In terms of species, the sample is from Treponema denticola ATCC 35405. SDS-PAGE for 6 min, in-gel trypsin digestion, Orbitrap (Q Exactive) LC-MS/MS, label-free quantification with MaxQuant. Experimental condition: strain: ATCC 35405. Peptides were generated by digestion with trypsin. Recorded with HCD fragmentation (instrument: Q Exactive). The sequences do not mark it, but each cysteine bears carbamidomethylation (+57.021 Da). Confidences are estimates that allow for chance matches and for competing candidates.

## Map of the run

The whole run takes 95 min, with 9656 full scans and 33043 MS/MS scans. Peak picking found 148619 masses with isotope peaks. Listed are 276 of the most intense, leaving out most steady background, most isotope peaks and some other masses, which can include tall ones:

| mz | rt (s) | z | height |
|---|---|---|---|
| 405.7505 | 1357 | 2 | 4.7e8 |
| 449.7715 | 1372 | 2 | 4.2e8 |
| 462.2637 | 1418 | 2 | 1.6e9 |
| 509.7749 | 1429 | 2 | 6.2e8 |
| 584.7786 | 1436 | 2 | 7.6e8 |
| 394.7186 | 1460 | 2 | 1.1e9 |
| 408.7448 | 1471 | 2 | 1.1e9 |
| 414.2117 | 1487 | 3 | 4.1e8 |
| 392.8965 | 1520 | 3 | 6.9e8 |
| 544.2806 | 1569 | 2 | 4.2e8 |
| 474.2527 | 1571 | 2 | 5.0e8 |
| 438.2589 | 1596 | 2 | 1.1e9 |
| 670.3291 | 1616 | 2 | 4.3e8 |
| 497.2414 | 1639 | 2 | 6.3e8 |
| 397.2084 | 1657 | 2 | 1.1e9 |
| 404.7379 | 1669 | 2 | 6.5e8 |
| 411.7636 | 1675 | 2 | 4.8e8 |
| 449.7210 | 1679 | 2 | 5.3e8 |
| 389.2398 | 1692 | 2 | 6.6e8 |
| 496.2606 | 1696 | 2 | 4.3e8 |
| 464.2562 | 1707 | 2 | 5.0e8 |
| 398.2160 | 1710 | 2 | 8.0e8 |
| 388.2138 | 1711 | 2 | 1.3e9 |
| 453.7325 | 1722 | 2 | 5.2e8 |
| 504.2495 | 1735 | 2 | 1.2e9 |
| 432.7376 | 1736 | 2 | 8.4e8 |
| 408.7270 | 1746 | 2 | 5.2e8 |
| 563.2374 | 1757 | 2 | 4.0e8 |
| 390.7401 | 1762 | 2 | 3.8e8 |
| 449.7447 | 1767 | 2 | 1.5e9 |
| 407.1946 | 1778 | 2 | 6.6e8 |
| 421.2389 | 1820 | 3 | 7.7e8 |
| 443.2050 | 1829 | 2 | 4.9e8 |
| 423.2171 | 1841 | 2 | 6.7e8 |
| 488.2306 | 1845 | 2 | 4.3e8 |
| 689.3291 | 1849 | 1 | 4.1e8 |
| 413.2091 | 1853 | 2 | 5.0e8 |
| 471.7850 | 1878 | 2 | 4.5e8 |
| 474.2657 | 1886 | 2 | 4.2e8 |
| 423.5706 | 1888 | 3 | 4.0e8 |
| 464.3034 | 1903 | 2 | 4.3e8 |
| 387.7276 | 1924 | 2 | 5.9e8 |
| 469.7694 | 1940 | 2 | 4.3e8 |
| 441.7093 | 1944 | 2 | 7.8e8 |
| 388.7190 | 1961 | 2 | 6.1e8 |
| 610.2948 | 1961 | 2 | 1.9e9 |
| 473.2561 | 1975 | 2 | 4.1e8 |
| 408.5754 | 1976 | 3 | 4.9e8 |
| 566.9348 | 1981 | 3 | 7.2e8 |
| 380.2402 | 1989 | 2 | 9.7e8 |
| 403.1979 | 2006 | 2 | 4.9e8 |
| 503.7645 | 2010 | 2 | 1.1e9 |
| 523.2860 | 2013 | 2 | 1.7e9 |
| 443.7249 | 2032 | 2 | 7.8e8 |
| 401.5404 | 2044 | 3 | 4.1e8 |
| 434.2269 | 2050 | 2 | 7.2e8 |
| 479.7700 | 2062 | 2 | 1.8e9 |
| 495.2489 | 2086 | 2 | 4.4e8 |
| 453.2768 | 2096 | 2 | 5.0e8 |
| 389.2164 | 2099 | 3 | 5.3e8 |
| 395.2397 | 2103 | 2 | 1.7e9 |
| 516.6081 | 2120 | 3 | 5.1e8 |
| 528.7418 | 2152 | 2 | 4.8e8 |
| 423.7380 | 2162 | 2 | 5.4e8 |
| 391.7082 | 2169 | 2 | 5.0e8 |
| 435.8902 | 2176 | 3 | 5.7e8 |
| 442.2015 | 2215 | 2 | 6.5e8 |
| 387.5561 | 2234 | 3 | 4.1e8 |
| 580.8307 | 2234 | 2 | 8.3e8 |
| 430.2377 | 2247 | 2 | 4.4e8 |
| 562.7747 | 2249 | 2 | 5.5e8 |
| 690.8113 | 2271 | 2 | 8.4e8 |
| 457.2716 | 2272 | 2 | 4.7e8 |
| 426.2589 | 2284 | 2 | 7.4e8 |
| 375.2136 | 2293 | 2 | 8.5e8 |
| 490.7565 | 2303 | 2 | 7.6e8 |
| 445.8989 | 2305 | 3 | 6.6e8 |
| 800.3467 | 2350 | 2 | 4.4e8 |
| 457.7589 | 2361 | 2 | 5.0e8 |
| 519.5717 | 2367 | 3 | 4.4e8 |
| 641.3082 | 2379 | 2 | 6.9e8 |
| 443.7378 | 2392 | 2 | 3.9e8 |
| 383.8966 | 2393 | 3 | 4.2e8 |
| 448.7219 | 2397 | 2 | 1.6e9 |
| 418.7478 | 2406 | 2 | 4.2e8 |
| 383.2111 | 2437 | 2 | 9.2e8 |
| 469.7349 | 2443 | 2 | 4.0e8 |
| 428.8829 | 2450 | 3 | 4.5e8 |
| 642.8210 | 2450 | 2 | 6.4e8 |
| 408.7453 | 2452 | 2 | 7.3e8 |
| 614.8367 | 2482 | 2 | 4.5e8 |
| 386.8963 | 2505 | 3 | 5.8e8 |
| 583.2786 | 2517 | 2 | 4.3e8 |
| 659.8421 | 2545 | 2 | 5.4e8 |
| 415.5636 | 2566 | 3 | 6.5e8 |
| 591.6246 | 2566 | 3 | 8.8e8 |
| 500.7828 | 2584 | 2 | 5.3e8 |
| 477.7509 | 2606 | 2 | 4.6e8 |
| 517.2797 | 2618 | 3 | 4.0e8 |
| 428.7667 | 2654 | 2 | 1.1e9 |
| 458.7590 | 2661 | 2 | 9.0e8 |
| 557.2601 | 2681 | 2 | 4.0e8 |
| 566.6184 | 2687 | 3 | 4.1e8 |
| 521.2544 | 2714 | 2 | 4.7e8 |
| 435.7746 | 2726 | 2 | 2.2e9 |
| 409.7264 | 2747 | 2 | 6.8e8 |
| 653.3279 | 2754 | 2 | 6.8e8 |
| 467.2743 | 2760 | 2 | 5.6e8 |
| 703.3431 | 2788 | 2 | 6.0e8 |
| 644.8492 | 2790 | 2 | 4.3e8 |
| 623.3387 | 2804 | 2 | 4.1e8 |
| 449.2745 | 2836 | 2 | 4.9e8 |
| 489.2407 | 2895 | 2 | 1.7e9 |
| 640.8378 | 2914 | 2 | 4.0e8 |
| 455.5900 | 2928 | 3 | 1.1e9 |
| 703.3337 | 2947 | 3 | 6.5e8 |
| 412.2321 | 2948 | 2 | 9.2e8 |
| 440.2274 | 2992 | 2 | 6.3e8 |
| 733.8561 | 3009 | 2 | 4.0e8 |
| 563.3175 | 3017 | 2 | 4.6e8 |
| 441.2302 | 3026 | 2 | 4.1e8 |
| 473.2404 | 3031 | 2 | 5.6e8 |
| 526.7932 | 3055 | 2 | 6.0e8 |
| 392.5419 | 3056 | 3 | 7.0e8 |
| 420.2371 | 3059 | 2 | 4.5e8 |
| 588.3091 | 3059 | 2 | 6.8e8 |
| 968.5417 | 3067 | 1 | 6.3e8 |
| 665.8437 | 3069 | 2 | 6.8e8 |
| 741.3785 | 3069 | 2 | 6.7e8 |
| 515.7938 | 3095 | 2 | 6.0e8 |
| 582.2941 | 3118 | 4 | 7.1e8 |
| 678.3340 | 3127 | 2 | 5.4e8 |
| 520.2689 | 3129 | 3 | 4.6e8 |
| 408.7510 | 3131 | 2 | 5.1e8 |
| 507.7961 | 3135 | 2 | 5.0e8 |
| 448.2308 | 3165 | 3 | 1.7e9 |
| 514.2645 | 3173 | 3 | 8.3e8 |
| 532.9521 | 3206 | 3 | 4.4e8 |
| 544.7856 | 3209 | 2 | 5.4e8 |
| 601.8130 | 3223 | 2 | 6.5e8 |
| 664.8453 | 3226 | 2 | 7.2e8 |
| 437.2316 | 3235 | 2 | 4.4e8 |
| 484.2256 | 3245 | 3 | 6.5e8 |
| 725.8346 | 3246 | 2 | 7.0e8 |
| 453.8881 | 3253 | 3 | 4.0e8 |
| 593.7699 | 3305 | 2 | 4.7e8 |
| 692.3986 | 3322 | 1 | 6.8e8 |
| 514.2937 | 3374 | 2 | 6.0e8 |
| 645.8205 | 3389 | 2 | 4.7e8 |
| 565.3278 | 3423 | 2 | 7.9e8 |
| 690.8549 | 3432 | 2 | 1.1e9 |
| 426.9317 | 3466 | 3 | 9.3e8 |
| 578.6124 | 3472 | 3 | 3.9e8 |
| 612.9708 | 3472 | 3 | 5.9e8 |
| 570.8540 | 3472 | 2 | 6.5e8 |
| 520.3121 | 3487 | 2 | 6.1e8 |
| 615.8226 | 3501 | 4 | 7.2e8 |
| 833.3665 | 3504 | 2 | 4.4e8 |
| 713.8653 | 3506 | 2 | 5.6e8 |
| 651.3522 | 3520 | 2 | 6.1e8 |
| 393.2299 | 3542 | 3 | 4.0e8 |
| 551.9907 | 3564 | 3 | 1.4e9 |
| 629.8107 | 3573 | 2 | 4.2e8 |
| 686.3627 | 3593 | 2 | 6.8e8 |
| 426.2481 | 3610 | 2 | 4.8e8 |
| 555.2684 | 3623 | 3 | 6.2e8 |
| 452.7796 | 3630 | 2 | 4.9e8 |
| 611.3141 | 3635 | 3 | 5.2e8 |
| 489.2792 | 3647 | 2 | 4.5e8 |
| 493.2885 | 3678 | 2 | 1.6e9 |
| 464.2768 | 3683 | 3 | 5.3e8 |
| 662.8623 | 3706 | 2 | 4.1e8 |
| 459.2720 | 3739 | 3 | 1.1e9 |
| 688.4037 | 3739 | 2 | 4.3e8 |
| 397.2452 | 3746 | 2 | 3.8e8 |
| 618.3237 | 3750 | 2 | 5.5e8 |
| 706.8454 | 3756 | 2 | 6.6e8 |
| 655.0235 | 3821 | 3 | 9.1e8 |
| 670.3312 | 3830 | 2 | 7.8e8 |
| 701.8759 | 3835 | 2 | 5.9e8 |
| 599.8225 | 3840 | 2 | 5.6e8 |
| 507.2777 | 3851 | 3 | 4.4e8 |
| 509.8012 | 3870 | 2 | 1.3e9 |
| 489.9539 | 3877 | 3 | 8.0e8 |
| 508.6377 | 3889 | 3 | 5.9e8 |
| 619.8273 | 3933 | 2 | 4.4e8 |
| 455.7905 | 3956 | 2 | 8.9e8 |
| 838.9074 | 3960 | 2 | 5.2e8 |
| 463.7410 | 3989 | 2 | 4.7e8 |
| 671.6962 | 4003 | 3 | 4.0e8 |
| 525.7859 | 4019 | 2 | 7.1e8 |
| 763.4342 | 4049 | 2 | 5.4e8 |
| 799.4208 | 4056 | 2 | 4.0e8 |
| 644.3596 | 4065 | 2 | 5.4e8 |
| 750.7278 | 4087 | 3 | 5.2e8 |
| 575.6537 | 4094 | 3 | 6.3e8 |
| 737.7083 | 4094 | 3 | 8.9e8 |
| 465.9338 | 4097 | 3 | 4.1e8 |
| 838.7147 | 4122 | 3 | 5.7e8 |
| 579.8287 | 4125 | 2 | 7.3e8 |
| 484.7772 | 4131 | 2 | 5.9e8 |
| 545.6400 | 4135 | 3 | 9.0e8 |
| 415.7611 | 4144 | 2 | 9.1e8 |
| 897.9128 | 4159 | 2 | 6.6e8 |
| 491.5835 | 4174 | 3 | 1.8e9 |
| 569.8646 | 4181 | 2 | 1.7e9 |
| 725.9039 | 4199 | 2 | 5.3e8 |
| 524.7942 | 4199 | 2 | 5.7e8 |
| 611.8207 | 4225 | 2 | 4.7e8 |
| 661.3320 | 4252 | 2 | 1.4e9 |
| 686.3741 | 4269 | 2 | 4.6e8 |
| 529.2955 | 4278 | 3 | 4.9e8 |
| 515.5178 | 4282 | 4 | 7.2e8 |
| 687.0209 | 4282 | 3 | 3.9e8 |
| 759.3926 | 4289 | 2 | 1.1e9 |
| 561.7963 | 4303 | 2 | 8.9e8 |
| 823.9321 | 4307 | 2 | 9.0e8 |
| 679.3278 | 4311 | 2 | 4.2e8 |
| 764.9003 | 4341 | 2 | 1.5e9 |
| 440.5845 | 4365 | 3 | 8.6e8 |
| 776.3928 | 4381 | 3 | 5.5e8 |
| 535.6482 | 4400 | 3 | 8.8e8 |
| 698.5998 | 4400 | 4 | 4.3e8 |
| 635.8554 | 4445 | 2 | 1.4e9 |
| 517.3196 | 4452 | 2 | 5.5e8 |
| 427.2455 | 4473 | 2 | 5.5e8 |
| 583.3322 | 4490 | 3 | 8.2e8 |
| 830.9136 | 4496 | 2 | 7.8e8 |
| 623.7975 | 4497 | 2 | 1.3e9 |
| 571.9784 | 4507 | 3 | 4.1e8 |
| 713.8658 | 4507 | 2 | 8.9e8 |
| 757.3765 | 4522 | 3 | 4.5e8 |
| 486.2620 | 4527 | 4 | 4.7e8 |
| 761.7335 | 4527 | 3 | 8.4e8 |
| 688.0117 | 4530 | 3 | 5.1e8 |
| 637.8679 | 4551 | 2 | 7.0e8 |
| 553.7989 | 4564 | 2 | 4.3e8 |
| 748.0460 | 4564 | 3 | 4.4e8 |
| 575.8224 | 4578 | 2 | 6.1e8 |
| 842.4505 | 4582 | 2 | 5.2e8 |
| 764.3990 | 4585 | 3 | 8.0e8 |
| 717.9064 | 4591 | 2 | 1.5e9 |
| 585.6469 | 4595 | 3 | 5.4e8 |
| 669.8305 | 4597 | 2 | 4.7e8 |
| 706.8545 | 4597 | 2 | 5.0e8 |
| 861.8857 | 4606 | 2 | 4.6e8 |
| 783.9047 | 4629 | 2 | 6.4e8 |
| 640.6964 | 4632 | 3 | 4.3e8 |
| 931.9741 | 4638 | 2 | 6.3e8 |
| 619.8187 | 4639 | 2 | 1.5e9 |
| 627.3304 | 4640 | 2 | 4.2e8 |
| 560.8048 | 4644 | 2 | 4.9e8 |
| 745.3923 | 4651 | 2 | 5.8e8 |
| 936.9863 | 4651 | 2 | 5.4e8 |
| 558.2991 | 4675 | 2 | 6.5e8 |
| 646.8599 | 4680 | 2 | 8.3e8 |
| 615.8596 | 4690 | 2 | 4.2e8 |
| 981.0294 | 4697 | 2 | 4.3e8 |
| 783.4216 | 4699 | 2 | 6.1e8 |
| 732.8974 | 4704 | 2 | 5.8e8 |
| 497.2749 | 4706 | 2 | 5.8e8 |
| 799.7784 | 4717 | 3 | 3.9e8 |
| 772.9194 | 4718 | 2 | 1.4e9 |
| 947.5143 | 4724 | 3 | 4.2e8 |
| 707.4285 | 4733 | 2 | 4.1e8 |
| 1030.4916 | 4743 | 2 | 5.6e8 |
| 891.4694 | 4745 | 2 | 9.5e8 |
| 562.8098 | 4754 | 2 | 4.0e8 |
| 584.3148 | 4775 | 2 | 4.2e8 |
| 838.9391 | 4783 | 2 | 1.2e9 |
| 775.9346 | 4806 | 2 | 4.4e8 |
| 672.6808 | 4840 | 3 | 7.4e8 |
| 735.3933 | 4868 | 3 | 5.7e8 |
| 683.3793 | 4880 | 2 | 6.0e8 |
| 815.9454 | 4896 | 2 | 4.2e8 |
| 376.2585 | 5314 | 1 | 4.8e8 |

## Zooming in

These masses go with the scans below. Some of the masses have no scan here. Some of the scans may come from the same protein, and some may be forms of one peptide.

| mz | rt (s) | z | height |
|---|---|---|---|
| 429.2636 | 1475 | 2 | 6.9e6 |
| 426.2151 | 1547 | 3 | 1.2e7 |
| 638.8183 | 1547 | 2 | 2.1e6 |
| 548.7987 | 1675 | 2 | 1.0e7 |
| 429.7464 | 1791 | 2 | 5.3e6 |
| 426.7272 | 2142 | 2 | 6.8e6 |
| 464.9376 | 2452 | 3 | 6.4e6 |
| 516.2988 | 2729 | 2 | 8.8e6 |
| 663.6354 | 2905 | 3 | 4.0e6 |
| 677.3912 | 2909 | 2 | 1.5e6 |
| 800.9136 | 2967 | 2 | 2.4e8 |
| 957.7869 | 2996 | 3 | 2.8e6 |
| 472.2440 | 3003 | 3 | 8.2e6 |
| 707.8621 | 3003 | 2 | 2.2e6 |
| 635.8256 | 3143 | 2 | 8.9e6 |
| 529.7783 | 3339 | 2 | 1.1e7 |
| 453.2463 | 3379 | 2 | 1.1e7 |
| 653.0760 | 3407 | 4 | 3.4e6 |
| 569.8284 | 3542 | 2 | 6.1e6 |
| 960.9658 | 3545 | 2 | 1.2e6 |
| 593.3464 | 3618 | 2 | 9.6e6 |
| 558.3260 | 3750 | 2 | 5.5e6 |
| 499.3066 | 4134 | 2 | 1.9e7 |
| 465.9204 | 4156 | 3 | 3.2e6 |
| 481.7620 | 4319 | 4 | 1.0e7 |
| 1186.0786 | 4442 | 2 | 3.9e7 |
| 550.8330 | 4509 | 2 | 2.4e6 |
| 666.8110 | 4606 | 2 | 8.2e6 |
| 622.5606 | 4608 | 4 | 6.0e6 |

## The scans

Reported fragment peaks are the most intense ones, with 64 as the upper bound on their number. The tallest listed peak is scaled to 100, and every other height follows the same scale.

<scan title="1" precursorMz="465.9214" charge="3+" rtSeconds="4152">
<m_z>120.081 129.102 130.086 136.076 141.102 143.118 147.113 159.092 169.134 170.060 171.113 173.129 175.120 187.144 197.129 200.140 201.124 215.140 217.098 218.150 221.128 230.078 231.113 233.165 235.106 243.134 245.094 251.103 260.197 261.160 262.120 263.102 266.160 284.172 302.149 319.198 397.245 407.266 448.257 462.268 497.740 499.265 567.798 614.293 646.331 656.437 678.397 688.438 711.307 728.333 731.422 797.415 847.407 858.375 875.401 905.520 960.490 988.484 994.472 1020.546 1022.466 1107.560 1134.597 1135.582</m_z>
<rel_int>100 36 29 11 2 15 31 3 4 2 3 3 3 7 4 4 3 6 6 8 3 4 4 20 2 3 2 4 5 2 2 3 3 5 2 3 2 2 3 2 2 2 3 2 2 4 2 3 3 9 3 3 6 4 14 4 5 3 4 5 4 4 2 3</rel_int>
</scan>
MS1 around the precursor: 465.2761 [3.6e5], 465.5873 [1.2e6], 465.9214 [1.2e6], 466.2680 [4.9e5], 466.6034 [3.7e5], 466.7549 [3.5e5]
Identified fragments: 147.113 (y1), 260.197 (y2), 407.266 (y3), 678.397 (y5), 905.520 (y7), 1020.546 (y8), 1134.597 (y9), 567.798 (y9^2), 261.160 (b2), 988.484 (b8), 129.102 (y1-18), 130.086 (y1-17), 233.165 (a2), 960.490 (a8), 230.078 (internal ND), 235.106 (internal DF-28), 262.120 (internal FN), 263.102 (internal DF), 499.265 (internal DNIR), 120.081 (imm F)
Peptide candidates:
1. LFNDNIRDFIK with an M+1 precursor | firm
Protein: Galactoside ABC transporter, permease protein, putative (TDE_2215, Q73KK3)

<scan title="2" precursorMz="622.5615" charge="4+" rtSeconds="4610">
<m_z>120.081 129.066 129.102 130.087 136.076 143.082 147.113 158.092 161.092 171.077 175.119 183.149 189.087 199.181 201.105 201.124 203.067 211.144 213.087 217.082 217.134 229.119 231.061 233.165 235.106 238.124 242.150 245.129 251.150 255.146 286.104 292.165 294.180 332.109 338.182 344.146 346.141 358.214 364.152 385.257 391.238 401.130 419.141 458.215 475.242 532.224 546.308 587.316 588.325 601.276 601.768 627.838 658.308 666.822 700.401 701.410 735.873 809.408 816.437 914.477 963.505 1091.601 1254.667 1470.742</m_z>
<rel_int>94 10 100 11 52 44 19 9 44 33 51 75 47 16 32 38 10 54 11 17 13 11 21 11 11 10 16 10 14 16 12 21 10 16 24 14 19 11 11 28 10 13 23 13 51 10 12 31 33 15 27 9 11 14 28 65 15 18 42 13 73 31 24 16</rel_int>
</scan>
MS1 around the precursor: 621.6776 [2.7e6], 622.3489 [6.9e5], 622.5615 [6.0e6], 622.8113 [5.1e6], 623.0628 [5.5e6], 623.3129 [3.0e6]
Identified fragments: 175.119 (y1), 338.182 (y2), 475.242 (y3), 238.124 (y3^2), 588.325 (y4), 701.410 (y5), 816.437 (y6), 963.505 (y7), 1091.601 (y8), 546.308 (y8^2), 1254.667 (y9), 627.838 (y9^2), 1470.742 (y11), 735.873 (y11^2), 809.408 (y12^2), 914.477 (y14^2), 189.087 (b2), 419.141 (b4), 532.224 (b5), 158.092 (y1-17), 458.215 (y3-17), 171.077 (b2-18), 286.104 (b3-18), 401.130 (b4-18), 161.092 (a2), 183.149 (internal PL-28), 201.124 (internal DL-28), 203.067 (internal DD-28), 211.144 (internal PL), 217.082 (internal TD), 229.119 (internal DL), 231.061 (internal DD), 235.106 (internal FS), 242.150 (internal LQ), 251.150 (internal IH), 292.165 (internal YK), 332.109 (internal TDD), 344.146 (internal DDL), 346.141 (internal FSE-18), 358.214 (internal PLF), 364.152 (internal FSE), 120.081 (imm F), 136.076 (imm Y)
Peptide candidates:
1. STDDLQPLFSEYKFDLIHYR | firm
Protein: Response regulatory domain-containing protein (TDE_1088, Q73NR4)

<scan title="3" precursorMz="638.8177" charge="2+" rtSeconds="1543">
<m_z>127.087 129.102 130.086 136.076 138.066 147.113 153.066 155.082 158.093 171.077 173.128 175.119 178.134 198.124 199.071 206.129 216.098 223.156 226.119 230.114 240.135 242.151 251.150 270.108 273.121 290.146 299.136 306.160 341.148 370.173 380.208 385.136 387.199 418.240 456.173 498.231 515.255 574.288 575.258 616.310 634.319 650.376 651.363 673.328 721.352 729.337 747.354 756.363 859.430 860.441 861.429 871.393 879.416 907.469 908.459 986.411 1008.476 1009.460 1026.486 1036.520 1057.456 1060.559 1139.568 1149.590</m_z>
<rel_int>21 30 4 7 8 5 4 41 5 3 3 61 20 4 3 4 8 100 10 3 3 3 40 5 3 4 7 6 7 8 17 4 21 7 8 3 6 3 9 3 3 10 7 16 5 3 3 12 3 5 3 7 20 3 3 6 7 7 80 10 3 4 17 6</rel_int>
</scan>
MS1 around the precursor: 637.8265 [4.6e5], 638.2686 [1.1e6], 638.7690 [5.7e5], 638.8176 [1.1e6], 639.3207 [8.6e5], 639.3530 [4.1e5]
Identified fragments: 175.119 (y1), 290.146 (y2), 418.240 (y3), 634.319 (y5), 721.352 (y6), 879.416 (y8), 1026.486 (y9), 1139.568 (y10), 251.150 (b2), 158.093 (y1-17), 273.121 (y2-17), 616.310 (y5-18), 1008.476 (y9-18), 1009.460 (y9-17), 380.208 (b3-18), 223.156 (a2)
Peptide candidates:
1. HIFGTSSEKDR | firm
Protein: Dipeptidase (TDE_2584, Q73K33)

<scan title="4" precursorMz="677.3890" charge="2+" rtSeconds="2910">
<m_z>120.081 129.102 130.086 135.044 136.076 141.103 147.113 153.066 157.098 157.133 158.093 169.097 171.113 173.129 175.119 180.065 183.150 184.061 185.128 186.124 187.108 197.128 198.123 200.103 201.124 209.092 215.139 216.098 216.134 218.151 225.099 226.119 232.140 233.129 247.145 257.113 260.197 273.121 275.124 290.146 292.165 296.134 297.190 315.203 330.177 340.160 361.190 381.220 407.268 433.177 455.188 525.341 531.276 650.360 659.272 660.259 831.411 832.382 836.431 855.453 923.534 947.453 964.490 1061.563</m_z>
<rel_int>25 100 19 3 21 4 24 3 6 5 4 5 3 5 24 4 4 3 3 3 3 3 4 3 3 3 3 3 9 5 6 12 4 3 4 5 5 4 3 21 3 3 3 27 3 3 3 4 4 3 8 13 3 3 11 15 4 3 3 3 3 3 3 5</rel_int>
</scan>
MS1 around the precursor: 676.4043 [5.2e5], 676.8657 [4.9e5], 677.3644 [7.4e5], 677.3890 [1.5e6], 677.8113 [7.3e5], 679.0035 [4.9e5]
Identified fragments: 147.113 (y1), 218.151 (y2), 315.203 (y3), 525.341 (y5), 216.134 (b2), 330.177 (b3), 129.102 (y1-18), 130.086 (y1-17), 201.124 (y2-17), 297.190 (y3-18), 198.123 (b2-18), 273.121 (internal NTG)
Peptide candidates:
1. SKNTGVEIPLPAK | tentative
Protein: Dipeptidase (TDE_2584, Q73K33), if the peptide is right

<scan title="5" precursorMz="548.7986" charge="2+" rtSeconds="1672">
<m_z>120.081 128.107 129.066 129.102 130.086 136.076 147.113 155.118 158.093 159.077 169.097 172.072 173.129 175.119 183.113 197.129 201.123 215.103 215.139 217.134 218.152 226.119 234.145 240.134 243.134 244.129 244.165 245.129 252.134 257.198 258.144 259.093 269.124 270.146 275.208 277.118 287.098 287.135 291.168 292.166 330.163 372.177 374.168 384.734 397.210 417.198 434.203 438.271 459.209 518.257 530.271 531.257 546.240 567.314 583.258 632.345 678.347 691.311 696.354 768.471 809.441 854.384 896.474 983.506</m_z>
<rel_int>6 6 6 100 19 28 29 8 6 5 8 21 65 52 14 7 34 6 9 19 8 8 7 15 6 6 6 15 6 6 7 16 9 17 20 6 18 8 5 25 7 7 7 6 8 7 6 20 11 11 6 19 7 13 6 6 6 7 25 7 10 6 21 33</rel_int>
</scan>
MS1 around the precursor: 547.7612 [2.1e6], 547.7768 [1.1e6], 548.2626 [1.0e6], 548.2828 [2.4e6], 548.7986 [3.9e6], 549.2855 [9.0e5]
Identified fragments: 147.113 (y1), 275.208 (y2), 438.271 (y3), 567.314 (y4), 696.354 (y5), 809.441 (y6), 896.474 (y7), 983.506 (y8), 201.123 (b2), 129.102 (y1-18), 130.086 (y1-17), 257.198 (y2-18), 678.347 (y5-18), 183.113 (b2-18), 270.146 (b3-18), 173.129 (a2), 372.177 (internal IEE), 417.198 (internal SSIE), 459.209 (internal SIEE), 136.076 (imm Y)
Peptide candidates:
1. ISSIEEYKK | firm
Protein: Galactoside ABC transporter, permease protein, putative (TDE_2215, Q73KK3)

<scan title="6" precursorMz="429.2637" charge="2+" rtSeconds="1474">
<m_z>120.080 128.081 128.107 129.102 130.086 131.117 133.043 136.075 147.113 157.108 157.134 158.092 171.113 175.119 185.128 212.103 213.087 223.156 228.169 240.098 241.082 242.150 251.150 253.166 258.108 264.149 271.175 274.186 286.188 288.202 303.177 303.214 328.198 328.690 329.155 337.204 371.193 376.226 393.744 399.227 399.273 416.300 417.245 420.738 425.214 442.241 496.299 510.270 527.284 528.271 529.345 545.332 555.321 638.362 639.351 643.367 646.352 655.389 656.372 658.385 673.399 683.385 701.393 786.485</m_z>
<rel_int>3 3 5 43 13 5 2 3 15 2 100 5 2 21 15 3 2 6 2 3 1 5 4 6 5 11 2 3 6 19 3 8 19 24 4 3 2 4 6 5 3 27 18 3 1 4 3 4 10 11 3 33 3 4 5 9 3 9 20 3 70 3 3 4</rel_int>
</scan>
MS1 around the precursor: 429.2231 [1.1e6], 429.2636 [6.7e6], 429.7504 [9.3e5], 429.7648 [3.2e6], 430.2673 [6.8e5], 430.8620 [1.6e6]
Identified fragments: 147.113 (y1), 303.214 (y2), 416.300 (y3), 545.332 (y4), 673.399 (y5), 337.204 (y5^2), 786.485 (y6), 393.744 (y6^2), 185.128 (b2), 555.321 (b5), 129.102 (y1-18), 130.086 (y1-17), 286.188 (y2-17), 399.273 (y3-17), 655.389 (y5-18), 656.372 (y5-17), 328.198 (y5-18^2), 328.690 (y5-17^2), 157.134 (a2), 240.098 (internal QE-18), 242.150 (internal LQ), 258.108 (internal QE), 371.193 (internal LQE)
Peptide candidates:
1. ALQELRK | firm
Protein: Galactoside ABC transporter, permease protein, putative (TDE_2215, Q73KK3)

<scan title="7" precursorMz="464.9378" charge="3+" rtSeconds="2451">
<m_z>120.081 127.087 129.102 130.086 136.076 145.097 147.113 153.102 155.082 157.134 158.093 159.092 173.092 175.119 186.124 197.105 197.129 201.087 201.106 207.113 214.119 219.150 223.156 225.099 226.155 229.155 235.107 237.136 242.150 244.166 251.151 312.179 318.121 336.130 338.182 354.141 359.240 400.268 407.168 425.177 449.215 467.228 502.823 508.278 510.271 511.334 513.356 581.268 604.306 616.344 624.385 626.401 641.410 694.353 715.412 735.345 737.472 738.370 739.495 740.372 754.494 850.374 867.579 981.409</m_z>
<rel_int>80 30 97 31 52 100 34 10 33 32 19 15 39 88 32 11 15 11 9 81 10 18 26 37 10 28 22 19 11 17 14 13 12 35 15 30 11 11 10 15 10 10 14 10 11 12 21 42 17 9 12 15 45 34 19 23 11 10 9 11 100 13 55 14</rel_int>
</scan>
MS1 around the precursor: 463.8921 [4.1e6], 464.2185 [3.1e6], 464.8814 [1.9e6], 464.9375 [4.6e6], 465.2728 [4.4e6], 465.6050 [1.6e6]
Identified fragments: 147.113 (y1), 244.166 (y2), 400.268 (y3), 513.356 (y4), 641.410 (y5), 754.494 (y6), 867.579 (y7), 502.823 (y8^2), 173.092 (b2), 129.102 (y1-18), 130.086 (y1-17), 226.155 (y2-18), 624.385 (y5-17), 737.472 (y6-17), 155.082 (b2-18), 145.097 (a2), 336.130 (internal ESH-18), 338.182 (internal SHI), 354.141 (internal ESH), 425.177 (internal AESH), 467.228 (internal ESHI), 511.334 (internal LQLR)
Peptide candidates:
1. TAESHILQLRPK | firm
Protein: Dipeptidase (TDE_2584, Q73K33)

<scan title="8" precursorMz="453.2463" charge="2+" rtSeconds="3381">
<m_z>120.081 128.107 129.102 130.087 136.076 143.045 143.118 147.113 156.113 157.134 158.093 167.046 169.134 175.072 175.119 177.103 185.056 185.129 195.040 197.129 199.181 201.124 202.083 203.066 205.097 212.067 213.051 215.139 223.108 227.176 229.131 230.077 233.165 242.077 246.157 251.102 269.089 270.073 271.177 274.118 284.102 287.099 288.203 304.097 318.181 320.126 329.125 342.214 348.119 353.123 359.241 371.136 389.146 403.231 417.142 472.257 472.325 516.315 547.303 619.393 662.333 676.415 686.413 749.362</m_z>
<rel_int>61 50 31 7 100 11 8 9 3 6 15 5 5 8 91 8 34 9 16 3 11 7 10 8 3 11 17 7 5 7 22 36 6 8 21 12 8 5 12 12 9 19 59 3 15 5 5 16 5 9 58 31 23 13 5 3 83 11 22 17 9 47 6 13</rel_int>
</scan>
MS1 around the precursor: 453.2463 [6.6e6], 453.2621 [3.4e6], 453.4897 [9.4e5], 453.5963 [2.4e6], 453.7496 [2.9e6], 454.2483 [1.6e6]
Identified fragments: 175.119 (y1), 246.157 (y2), 359.241 (y3), 472.325 (y4), 619.393 (y5), 676.415 (y6), 230.077 (b2), 287.099 (b3), 158.093 (y1-17), 229.131 (y2-17), 342.214 (y3-17), 212.067 (b2-18), 213.051 (b2-17), 269.089 (b3-18), 270.073 (b3-17), 417.142 (b4-17), 202.083 (a2), 157.134 (internal LA-28), 177.103 (internal GF-28), 185.129 (internal LA), 199.181 (internal IL-28), 205.097 (internal GF), 227.176 (internal IL), 318.181 (internal GFI), 120.081 (imm F)
Peptide candidates:
1. DNGFILAR | firm
Protein: Phosphoribosyl transferase domain protein (TDE_1545, Q73MG3)

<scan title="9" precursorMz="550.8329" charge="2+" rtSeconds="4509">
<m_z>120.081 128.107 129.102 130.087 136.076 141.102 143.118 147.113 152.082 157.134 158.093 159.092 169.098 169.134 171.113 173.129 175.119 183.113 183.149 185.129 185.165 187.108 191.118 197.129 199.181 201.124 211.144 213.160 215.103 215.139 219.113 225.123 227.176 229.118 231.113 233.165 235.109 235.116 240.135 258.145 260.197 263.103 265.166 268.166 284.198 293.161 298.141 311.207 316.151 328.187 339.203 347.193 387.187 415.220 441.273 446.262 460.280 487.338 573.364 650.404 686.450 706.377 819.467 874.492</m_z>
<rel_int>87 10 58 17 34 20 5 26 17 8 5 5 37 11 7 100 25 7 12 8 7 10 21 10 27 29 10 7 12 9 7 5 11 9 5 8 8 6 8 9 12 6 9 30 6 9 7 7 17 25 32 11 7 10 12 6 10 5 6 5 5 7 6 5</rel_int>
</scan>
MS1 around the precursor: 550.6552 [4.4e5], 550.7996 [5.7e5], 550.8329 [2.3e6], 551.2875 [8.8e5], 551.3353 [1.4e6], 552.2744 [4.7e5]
Identified fragments: 147.113 (y1), 347.193 (y3), 460.280 (y4), 573.364 (y5), 686.450 (y6), 201.124 (b2), 316.151 (b3), 415.220 (b4), 129.102 (y1-18), 130.087 (y1-17), 258.145 (y2-18), 183.113 (b2-18), 298.141 (b3-18), 173.129 (a2), 328.187 (internal IDV), 441.273 (internal IDVI)
Peptide candidates:
1. SIDVILLAEK | firm
Protein: Transglycosylase, SLT family (TDE_2149, Q73KR8)

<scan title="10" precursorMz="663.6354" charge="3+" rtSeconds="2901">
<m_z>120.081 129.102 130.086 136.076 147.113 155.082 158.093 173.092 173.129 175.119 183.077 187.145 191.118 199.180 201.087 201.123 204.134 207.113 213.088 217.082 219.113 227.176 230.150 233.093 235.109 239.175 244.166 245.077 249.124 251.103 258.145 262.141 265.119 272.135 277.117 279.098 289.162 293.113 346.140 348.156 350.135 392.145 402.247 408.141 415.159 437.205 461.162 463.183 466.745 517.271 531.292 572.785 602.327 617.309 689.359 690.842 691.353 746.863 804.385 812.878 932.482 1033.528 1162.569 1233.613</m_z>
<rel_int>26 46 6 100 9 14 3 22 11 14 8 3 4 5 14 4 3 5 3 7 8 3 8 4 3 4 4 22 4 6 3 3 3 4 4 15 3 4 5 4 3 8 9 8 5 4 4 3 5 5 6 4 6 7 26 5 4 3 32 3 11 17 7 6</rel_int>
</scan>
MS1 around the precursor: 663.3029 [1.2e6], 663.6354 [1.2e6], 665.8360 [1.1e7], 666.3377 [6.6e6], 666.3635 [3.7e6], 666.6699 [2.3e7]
Identified fragments: 175.119 (y1), 289.162 (y2), 402.247 (y3), 531.292 (y4), 602.327 (y5), 689.359 (y6), 804.385 (y7), 932.482 (y8), 466.745 (y8^2), 1033.528 (y9), 517.271 (y9^2), 1162.569 (y10), 1233.613 (y11), 617.309 (y11^2), 690.842 (y12^2), 812.878 (y14^2), 201.087 (b2), 158.093 (y1-17), 272.135 (y2-17), 572.785 (y10-18^2), 183.077 (b2-18), 346.140 (b3-18), 173.092 (a2), 191.118 (internal FA-28), 207.113 (internal AY-28), 217.082 (internal DE-28), 219.113 (internal FA), 230.150 (internal TK), 235.109 (internal AY), 245.077 (internal DE), 249.124 (internal EF-28), 251.103 (internal YD-28), 277.117 (internal EF), 279.098 (internal YD), 348.156 (internal EFA), 350.135 (internal AYD), 392.145 (internal DEF), 408.141 (internal YDE), 463.183 (internal DEFA), 120.081 (imm F), 136.076 (imm Y)
Peptide candidates:
1. EAYDEFAETKDSAELNR with an M+1 precursor | firm
Protein: Galactoside ABC transporter, permease protein, putative (TDE_2215, Q73KK3)

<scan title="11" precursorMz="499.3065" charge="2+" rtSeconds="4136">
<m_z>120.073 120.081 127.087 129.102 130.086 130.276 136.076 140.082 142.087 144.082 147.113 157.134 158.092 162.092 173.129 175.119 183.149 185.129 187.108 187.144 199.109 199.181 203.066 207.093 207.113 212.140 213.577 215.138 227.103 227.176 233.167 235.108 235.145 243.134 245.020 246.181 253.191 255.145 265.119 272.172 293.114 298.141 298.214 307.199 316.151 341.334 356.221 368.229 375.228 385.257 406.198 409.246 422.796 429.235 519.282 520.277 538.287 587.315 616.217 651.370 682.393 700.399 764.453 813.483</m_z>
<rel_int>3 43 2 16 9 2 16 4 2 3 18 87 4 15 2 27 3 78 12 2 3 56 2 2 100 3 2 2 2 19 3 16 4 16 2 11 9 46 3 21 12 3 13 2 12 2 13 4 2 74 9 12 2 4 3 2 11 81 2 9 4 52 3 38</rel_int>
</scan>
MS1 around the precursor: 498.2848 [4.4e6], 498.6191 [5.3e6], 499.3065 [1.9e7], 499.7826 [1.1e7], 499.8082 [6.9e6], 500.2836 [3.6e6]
Identified fragments: 175.119 (y1), 272.172 (y2), 385.257 (y3), 587.315 (y5), 700.399 (y6), 813.483 (y7), 185.129 (b2), 298.214 (b3), 158.092 (y1-17), 255.145 (y2-17), 368.229 (y3-17), 682.393 (y6-18), 157.134 (a2), 199.181 (internal LL-28), 203.066 (internal SD), 227.176 (internal LL), 298.141 (internal ISD-18), 316.151 (internal ISD), 429.235 (internal LISD)
Peptide candidates:
1. ALLISDLPR | firm
Protein: Response regulatory domain-containing protein (TDE_1088, Q73NR4)

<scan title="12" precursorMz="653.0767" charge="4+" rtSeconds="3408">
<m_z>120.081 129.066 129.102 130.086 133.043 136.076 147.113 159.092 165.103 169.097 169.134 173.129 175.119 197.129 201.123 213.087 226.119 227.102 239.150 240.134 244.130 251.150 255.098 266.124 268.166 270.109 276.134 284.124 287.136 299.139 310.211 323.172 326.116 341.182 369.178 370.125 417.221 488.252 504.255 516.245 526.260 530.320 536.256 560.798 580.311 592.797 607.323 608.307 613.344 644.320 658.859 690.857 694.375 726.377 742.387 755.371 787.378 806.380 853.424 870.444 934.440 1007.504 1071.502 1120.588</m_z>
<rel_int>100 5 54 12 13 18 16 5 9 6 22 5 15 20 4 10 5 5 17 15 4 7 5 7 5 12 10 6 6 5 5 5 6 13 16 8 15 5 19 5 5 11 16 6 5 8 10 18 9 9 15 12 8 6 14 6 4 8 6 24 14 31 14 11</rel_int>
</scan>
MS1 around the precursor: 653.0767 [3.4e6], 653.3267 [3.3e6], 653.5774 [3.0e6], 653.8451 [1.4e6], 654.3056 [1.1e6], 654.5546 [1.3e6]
Identified fragments: -
Peptide candidates: no peptide assigned

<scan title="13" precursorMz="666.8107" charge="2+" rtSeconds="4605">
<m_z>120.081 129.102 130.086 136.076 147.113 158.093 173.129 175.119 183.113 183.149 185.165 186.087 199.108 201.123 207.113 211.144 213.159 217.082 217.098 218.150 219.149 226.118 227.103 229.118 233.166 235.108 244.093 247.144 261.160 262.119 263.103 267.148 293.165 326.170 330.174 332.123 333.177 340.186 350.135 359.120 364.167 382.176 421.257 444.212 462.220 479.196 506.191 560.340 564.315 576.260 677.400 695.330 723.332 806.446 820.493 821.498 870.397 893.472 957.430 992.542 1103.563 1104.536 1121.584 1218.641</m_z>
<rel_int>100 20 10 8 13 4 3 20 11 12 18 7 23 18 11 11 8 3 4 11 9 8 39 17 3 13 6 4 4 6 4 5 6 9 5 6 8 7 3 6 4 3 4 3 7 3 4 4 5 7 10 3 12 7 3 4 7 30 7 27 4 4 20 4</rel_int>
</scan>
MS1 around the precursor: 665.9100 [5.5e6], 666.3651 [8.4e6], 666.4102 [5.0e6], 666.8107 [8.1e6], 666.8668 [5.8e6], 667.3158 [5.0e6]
Identified fragments: 147.113 (y1), 218.150 (y2), 333.177 (y3), 462.220 (y4), 576.260 (y5), 723.332 (y6), 870.397 (y7), 957.430 (y8), 229.118 (b2), 129.102 (y1-18), 130.086 (y1-17), 444.212 (y4-18), 201.123 (a2), 332.123 (internal DFS-18), 350.135 (internal DFS), 359.120 (internal NED), 364.167 (internal FSF-18), 382.176 (internal FSF), 506.191 (internal FNED), 120.081 (imm F)
Peptide candidates:
1. IDFSFFNEDAK | firm
Protein: Galactoside ABC transporter, permease protein, putative (TDE_2215, Q73KK3)

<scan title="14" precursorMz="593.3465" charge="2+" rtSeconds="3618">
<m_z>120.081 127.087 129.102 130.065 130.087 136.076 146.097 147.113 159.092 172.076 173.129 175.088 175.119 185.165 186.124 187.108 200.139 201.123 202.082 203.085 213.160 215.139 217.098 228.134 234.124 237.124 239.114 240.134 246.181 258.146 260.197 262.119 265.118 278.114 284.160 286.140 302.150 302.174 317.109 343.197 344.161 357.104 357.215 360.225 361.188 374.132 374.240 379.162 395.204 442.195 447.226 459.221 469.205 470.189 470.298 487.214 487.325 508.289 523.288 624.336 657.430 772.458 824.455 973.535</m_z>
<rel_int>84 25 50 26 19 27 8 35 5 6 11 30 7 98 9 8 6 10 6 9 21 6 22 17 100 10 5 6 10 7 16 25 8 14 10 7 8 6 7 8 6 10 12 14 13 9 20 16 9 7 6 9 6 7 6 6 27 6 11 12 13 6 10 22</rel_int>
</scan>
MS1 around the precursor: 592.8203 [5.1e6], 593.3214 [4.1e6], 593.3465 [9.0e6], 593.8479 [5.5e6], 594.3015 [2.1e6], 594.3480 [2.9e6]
Identified fragments: 147.113 (y1), 260.197 (y2), 374.240 (y3), 487.325 (y4), 657.430 (y6), 772.458 (y7), 973.535 (y9), 213.160 (b2), 129.102 (y1-18), 130.087 (y1-17), 357.215 (y3-17), 470.298 (y4-17), 185.165 (a2), 286.140 (internal DGI), 317.109 (internal SND), 374.132 (internal SNDG)
Peptide candidates:
1. IVSNDGILNLK | firm
Protein: Response regulatory domain-containing protein (TDE_1088, Q73NR4)

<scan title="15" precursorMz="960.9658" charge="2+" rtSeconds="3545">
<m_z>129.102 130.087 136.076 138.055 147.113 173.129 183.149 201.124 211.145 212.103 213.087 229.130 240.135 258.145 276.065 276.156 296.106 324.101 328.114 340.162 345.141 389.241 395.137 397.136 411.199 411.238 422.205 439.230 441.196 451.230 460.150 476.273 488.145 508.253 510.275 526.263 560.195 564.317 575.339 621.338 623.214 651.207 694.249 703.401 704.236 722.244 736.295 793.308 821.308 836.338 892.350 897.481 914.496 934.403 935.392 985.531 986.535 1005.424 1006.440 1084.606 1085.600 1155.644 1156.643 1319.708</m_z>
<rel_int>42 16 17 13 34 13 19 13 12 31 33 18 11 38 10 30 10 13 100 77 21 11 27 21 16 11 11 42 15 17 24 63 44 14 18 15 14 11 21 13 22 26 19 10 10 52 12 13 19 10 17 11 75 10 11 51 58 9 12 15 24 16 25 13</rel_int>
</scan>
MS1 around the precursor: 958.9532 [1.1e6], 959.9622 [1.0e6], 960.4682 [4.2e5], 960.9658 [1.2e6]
Identified fragments: 147.113 (y1), 276.156 (y2), 389.241 (y3), 476.273 (y4), 575.339 (y5), 703.401 (y6), 914.496 (y8), 985.531 (y9), 1084.606 (y10), 1155.644 (y11), 211.145 (b2), 441.196 (b4), 934.403 (b8), 1005.424 (b9), 129.102 (y1-18), 130.087 (y1-17), 258.145 (y2-18), 897.481 (y8-17), 183.149 (a2), 328.114 (internal PDD), 340.162 (internal PNQ), 395.137 (internal CYA), 411.199 (internal APNQ), 439.230 (internal PNQV), 488.145 (internal PDDC), 526.263 (internal PNQVS), 651.207 (internal PDDCY), 722.244 (internal PDDCYA), 136.076 (imm Y), 986.535 (y9 M+1), 1085.600 (y10 M+1), 1156.643 (y11 M+1)
Peptide candidates:
1. IPDDCYAVAPNQVSIEK with an M+2 precursor | firm
Protein: Dipeptidase (TDE_2584, Q73K33)

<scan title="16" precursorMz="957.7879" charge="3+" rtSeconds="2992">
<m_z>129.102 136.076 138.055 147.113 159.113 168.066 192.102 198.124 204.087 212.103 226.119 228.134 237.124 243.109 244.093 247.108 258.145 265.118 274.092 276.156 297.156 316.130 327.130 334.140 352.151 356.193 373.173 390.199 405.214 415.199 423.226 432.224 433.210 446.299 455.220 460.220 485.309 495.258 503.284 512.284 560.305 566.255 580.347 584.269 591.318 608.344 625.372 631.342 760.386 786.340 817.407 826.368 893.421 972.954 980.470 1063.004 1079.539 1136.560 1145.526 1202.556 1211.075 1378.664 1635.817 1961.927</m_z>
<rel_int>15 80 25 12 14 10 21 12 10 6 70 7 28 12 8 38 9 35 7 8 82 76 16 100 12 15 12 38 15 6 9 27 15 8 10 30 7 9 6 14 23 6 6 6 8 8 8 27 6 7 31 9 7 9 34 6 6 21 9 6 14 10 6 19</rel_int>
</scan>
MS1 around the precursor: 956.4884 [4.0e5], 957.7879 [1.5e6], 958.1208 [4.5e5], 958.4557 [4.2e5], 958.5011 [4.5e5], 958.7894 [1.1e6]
Identified fragments: 147.113 (y1), 276.156 (y2), 390.199 (y3), 503.284 (y4), 560.305 (y5), 631.342 (y6), 760.386 (y7), 817.407 (y8), 980.470 (y9), 1079.539 (y10), 1136.560 (y11), 1378.664 (y13), 1961.927 (y18), 1063.004 (y19^2), 1211.075 (y22^2), 265.118 (b2), 352.151 (b3), 129.102 (y1-18), 258.145 (y2-18), 373.173 (y3-17), 972.954 (y18-17^2), 1202.556 (y22-17^2), 247.108 (b2-18), 334.140 (b3-18), 433.210 (b4-18), 237.124 (a2), 198.124 (internal PQ-28), 212.103 (internal PN), 226.119 (internal PQ), 228.134 (internal IN), 243.109 (internal NQ), 244.093 (internal EN), 297.156 (internal PQA), 327.130 (internal PND), 356.193 (internal AGIN), 460.220 (internal PQAY), 584.269 (internal PNDKE), 136.076 (imm Y)
Peptide candidates:
1. YTSVPQAYPNDKENQGVYGEAGINEK | firm
Protein: Dipeptidase (TDE_2584, Q73K33)

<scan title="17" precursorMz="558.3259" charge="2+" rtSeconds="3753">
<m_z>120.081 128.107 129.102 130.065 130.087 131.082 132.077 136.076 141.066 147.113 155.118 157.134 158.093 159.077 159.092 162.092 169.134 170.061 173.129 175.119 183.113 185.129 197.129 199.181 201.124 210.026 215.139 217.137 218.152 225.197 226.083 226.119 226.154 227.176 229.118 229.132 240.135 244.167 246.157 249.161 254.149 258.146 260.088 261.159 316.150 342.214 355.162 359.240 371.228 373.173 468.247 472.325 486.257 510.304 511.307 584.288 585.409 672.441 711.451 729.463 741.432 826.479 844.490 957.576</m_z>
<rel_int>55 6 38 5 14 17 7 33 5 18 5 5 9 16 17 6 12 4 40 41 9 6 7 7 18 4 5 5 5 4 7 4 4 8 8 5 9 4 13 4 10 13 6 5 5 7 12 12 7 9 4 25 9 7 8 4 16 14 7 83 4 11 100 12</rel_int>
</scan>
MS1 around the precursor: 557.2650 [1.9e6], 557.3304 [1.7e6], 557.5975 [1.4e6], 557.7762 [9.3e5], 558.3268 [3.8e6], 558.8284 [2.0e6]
Identified fragments: 175.119 (y1), 246.157 (y2), 359.240 (y3), 472.325 (y4), 585.409 (y5), 672.441 (y6), 729.463 (y7), 844.490 (y8), 957.576 (y9), 159.077 (b2), 158.093 (y1-17), 229.132 (y2-17), 342.214 (y3-17), 711.451 (y7-18), 826.479 (y8-18), 141.066 (b2-18), 254.149 (b3-18), 131.082 (a2), 244.167 (a3), 157.134 (internal IA-28), 173.129 (internal SI-28), 183.113 (internal SI-18), 185.129 (internal IA), 199.181 (internal IL-28), 201.124 (internal SI), 227.176 (internal IL), 229.118 (internal ID), 240.135 (internal GSI-18), 258.146 (internal GSI), 260.088 (internal DGS), 316.150 (internal SID), 371.228 (internal GSIL), 373.173 (internal SIDG)
Peptide candidates:
1. ASIDGSILIAR | firm
Protein: Dipeptidase (TDE_2584, Q73K33)

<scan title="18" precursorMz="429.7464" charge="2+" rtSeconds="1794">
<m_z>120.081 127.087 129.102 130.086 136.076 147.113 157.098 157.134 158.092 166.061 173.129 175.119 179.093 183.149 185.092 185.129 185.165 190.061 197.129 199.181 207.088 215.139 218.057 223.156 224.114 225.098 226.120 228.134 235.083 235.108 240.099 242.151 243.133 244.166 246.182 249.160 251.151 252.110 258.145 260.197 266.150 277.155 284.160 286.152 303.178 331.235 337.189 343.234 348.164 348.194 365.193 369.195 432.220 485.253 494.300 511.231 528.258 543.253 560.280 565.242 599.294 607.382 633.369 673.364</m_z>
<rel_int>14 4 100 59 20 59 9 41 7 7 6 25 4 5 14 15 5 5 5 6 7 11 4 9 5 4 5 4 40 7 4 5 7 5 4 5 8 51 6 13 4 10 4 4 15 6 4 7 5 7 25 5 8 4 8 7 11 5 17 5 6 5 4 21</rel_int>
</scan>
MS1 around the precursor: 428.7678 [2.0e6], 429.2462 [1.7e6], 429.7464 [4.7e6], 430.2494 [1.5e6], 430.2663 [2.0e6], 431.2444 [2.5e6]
Identified fragments: 147.113 (y1), 260.197 (y2), 331.235 (y3), 494.300 (y4), 607.382 (y5), 252.110 (b2), 365.193 (b3), 528.258 (b4), 599.294 (b5), 129.102 (y1-18), 130.086 (y1-17), 235.083 (b2-17), 348.164 (b3-17), 511.231 (b4-17), 224.114 (a2), 348.194 (internal IYA), 485.253 (internal HIYA), 136.076 (imm Y)
Peptide candidates:
1. NHIYALK | firm
Protein: Galactoside ABC transporter, permease protein, putative (TDE_2215, Q73KK3)

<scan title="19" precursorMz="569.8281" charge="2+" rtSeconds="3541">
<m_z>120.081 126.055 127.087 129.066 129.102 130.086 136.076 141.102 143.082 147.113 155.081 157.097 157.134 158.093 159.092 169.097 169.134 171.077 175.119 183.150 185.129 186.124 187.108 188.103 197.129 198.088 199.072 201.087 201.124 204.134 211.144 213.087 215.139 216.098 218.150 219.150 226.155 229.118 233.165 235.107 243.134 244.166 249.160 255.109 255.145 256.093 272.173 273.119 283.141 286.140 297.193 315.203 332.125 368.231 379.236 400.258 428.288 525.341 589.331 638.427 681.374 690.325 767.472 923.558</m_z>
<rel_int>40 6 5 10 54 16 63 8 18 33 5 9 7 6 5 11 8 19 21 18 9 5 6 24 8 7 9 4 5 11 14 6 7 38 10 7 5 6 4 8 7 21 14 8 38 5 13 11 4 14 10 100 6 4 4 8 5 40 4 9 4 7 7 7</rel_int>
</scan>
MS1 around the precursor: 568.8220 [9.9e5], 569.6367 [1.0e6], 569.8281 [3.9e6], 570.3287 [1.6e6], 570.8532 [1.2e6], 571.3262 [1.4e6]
Identified fragments: 147.113 (y1), 218.150 (y2), 315.203 (y3), 428.288 (y4), 525.341 (y5), 638.427 (y6), 767.472 (y7), 923.558 (y9), 216.098 (b2), 273.119 (b3), 129.102 (y1-18), 130.086 (y1-17), 201.124 (y2-17), 297.193 (y3-18), 198.088 (b2-18), 199.072 (b2-17), 255.109 (b3-18), 256.093 (b3-17), 188.103 (a2), 286.140 (internal GVE), 379.236 (internal PLPA)
Peptide candidates:
1. NTGVEIPLPAK | firm
Protein: Dipeptidase (TDE_2584, Q73K33)

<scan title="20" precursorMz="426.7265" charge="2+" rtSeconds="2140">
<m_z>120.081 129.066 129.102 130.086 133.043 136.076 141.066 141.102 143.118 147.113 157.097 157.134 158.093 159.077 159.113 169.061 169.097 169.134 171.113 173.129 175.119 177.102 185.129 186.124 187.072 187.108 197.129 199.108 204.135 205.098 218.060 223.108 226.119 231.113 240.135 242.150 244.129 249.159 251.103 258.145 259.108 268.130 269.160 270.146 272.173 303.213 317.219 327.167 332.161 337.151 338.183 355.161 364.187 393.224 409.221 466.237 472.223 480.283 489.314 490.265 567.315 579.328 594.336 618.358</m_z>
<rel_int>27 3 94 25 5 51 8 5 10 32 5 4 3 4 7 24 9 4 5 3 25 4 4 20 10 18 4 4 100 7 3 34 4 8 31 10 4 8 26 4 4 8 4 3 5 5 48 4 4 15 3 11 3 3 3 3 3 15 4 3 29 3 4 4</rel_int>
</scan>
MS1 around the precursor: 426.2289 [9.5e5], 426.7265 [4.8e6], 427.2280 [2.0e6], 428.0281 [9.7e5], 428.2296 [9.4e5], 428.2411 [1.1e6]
Identified fragments: 147.113 (y1), 204.135 (y2), 317.219 (y3), 480.283 (y4), 567.315 (y5), 187.072 (b2), 129.102 (y1-18), 130.086 (y1-17), 186.124 (y2-18), 187.108 (y2-17), 169.061 (b2-18), 268.130 (b3-18), 355.161 (b4-18), 159.077 (a2), 258.145 (a3), 143.118 (internal LG-28), 157.097 (internal GV), 171.113 (internal LG), 223.108 (internal SY-28), 226.119 (internal GVS-18), 244.129 (internal GVS), 251.103 (internal SY), 364.187 (internal SYL), 136.076 (imm Y)
Peptide candidates:
1. EGVSYLGK | firm
Protein: Dipeptidase (TDE_2584, Q73K33)

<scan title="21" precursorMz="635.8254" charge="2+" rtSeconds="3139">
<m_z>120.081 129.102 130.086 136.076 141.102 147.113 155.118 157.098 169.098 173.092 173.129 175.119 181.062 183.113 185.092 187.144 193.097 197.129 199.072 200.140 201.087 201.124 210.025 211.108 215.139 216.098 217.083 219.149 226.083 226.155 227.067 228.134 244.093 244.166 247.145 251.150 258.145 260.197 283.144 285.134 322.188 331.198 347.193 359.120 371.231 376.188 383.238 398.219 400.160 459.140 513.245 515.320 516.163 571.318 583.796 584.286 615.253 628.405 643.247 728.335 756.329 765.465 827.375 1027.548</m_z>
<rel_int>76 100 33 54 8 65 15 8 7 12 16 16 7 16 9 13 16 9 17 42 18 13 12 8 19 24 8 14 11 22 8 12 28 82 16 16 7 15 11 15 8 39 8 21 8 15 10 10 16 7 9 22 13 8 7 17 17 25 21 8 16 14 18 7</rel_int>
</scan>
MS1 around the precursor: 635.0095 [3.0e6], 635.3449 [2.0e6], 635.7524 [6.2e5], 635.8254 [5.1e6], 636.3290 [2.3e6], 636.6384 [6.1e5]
Identified fragments: 147.113 (y1), 244.166 (y2), 331.198 (y3), 515.320 (y5), 628.405 (y6), 765.465 (y7), 383.238 (y7^2), 1027.548 (y9), 244.093 (b2), 359.120 (b3), 643.247 (b5), 756.329 (b6), 827.375 (b7), 129.102 (y1-18), 130.086 (y1-17), 226.155 (y2-18), 226.083 (b2-18), 227.067 (b2-17), 216.098 (a2), 615.253 (a5), 728.335 (a6), 157.098 (internal SP-28), 173.129 (internal IS-28), 183.113 (internal IS-18), 185.092 (internal SP), 201.124 (internal IS), 251.150 (internal HL), 285.134 (internal FH), 322.188 (internal HLA), 398.219 (internal FHL), 400.160 (internal DFH), 513.245 (internal DFHL), 120.081 (imm F)
Peptide candidates:
1. NEDFHLAISPK | firm
Protein: Dipeptidase (TDE_2584, Q73K33)

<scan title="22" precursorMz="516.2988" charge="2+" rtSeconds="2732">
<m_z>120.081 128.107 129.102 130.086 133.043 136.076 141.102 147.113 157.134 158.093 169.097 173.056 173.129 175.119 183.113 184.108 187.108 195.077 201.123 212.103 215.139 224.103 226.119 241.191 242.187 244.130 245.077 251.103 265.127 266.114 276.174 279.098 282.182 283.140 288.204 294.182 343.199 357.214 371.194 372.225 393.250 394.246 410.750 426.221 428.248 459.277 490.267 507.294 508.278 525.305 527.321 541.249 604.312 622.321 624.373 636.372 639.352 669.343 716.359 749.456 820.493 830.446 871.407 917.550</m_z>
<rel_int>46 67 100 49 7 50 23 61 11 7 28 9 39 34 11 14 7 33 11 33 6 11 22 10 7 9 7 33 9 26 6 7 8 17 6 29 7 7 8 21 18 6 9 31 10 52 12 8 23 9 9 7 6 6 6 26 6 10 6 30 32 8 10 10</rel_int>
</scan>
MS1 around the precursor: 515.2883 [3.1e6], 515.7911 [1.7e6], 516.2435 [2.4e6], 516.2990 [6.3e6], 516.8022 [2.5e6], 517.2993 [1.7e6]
Identified fragments: 147.113 (y1), 294.182 (y2), 393.250 (y3), 508.278 (y4), 636.372 (y5), 749.456 (y6), 820.493 (y7), 410.750 (y7^2), 917.550 (y8), 459.277 (y8^2), 212.103 (b2), 283.140 (b3), 639.352 (b6), 129.102 (y1-18), 130.086 (y1-17), 490.267 (y4-18), 195.077 (b2-17), 265.127 (b3-18), 266.114 (b3-17), 622.321 (b6-17), 184.108 (a2), 507.294 (parent-18^2), 141.102 (internal PA-28), 169.097 (internal PA), 242.187 (internal LK), 244.130 (internal KD), 282.182 (internal PAL), 343.199 (internal KDV), 357.214 (internal LKD), 428.248 (internal ALKD), 525.305 (internal PALKD), 624.373 (internal PALKDV), 120.081 (imm F)
Peptide candidates:
1. NPALKDVFK | firm
Protein: Phosphoribosyl transferase domain protein (TDE_1545, Q73MG3)

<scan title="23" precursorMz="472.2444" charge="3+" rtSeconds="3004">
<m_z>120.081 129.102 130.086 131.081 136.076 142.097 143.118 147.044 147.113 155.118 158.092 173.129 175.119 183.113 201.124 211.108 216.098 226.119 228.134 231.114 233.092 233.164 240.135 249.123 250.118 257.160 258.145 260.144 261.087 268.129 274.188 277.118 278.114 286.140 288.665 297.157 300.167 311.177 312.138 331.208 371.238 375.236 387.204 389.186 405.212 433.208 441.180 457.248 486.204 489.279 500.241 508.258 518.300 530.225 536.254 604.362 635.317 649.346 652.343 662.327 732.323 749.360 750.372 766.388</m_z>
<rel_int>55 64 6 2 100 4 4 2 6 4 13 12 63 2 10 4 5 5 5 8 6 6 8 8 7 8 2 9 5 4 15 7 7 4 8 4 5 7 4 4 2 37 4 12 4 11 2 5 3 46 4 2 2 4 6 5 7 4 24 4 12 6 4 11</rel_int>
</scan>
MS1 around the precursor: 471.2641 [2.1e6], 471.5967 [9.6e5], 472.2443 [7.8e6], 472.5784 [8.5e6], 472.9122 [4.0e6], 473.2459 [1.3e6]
Identified fragments: 175.119 (y1), 274.188 (y2), 375.236 (y3), 489.279 (y4), 652.343 (y5), 766.388 (y6), 260.144 (b2), 389.186 (b3), 536.254 (b4), 649.346 (b5), 158.092 (y1-17), 257.160 (y2-17), 635.317 (y5-17), 749.360 (y6-17), 508.258 (a4), 173.129 (internal TV-28), 183.113 (internal TV-18), 201.124 (internal TV), 216.098 (internal NT), 228.134 (internal LN), 240.135 (internal KE-18), 249.123 (internal EF-28), 250.118 (internal NY-28), 258.145 (internal KE), 277.118 (internal EF), 278.114 (internal NY), 387.204 (internal KEF-18), 405.212 (internal KEF), 518.300 (internal KEFL), 120.081 (imm F), 136.076 (imm Y)
Peptide candidates:
1. MKEFLNYNTVR | firm
Protein: Phosphoribosyl transferase domain protein (TDE_1545, Q73MG3)

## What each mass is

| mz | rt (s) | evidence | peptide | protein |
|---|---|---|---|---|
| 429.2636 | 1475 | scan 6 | ALQELRK | Galactoside ABC transporter, permease protein, putative (Q73KK3) |
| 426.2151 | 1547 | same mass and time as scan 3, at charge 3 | HIFGTSSEKDR | Dipeptidase (Q73K33) |
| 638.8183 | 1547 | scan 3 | HIFGTSSEKDR | Dipeptidase (Q73K33) |
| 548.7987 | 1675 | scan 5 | ISSIEEYKK | Galactoside ABC transporter, permease protein, putative (Q73KK3) |
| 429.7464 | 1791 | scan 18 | NHIYALK | Galactoside ABC transporter, permease protein, putative (Q73KK3) |
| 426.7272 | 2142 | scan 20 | EGVSYLGK | Dipeptidase (Q73K33) |
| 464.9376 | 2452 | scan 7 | TAESHILQLRPK | Dipeptidase (Q73K33) |
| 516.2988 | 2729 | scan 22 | NPALKDVFK | Phosphoribosyl transferase domain protein (Q73MG3) |
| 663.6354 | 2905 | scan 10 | EAYDEFAETKDSAELNR with an M+1 precursor | Galactoside ABC transporter, permease protein, putative (Q73KK3) |
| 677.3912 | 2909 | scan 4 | SKNTGVEIPLPAK (uncertain) | Dipeptidase (Q73K33), if the peptide is right |
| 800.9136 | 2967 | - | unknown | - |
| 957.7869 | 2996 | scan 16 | YTSVPQAYPNDKENQGVYGEAGINEK | Dipeptidase (Q73K33) |
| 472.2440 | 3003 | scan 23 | MKEFLNYNTVR | Phosphoribosyl transferase domain protein (Q73MG3) |
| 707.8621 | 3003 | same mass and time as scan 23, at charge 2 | MKEFLNYNTVR | Phosphoribosyl transferase domain protein (Q73MG3) |
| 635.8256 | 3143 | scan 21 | NEDFHLAISPK | Dipeptidase (Q73K33) |
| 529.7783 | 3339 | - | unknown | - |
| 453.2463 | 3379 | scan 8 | DNGFILAR | Phosphoribosyl transferase domain protein (Q73MG3) |
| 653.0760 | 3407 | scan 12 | unknown | - |
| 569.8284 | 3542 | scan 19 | NTGVEIPLPAK | Dipeptidase (Q73K33) |
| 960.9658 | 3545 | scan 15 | IPDDCYAVAPNQVSIEK with an M+2 precursor | Dipeptidase (Q73K33) |
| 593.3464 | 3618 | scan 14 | IVSNDGILNLK | Response regulatory domain-containing protein (Q73NR4) |
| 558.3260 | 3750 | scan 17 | ASIDGSILIAR | Dipeptidase (Q73K33) |
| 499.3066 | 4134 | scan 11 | ALLISDLPR | Response regulatory domain-containing protein (Q73NR4) |
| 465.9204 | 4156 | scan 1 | LFNDNIRDFIK with an M+1 precursor | Galactoside ABC transporter, permease protein, putative (Q73KK3) |
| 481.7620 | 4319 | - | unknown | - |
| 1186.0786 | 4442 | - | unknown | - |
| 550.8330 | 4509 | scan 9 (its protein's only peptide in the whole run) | SIDVILLAEK | Transglycosylase, SLT family (Q73KR8) (rests on one peptide) |
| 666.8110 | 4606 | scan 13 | IDFSFFNEDAK | Galactoside ABC transporter, permease protein, putative (Q73KK3) |
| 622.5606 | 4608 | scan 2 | STDDLQPLFSEYKFDLIHYR | Response regulatory domain-containing protein (Q73NR4) |

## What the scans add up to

- Scans 1, 5, 6, 10, 13 and 18: 6 peptides of Galactoside ABC transporter, permease protein, putative (TDE_2215, Q73KK3). These scans cover residues 9-19, 26-32, 43-49, 60-68, 98-108 and 138-154 of its 564 residues.
- Scans 2, 11 and 14: 3 peptides of Response regulatory domain-containing protein (TDE_1088, Q73NR4). These scans cover residues 3-31 and 199-209 of its 226 residues.
- Scans 3, 7, 15, 16, 17, 19, 20 and 21: 8 peptides of Dipeptidase (TDE_2584, Q73K33). These scans cover residues 22-43, 62-72, 76-101, 146-153, 190-206, 241-251 and 329-340 of its 483 residues. Scan 4 may belong here too.
- Scans 8, 22 and 23: 3 peptides of Phosphoribosyl transferase domain protein (TDE_1545, Q73MG3). These scans cover residues 1-19 and 188-196 of its 200 residues.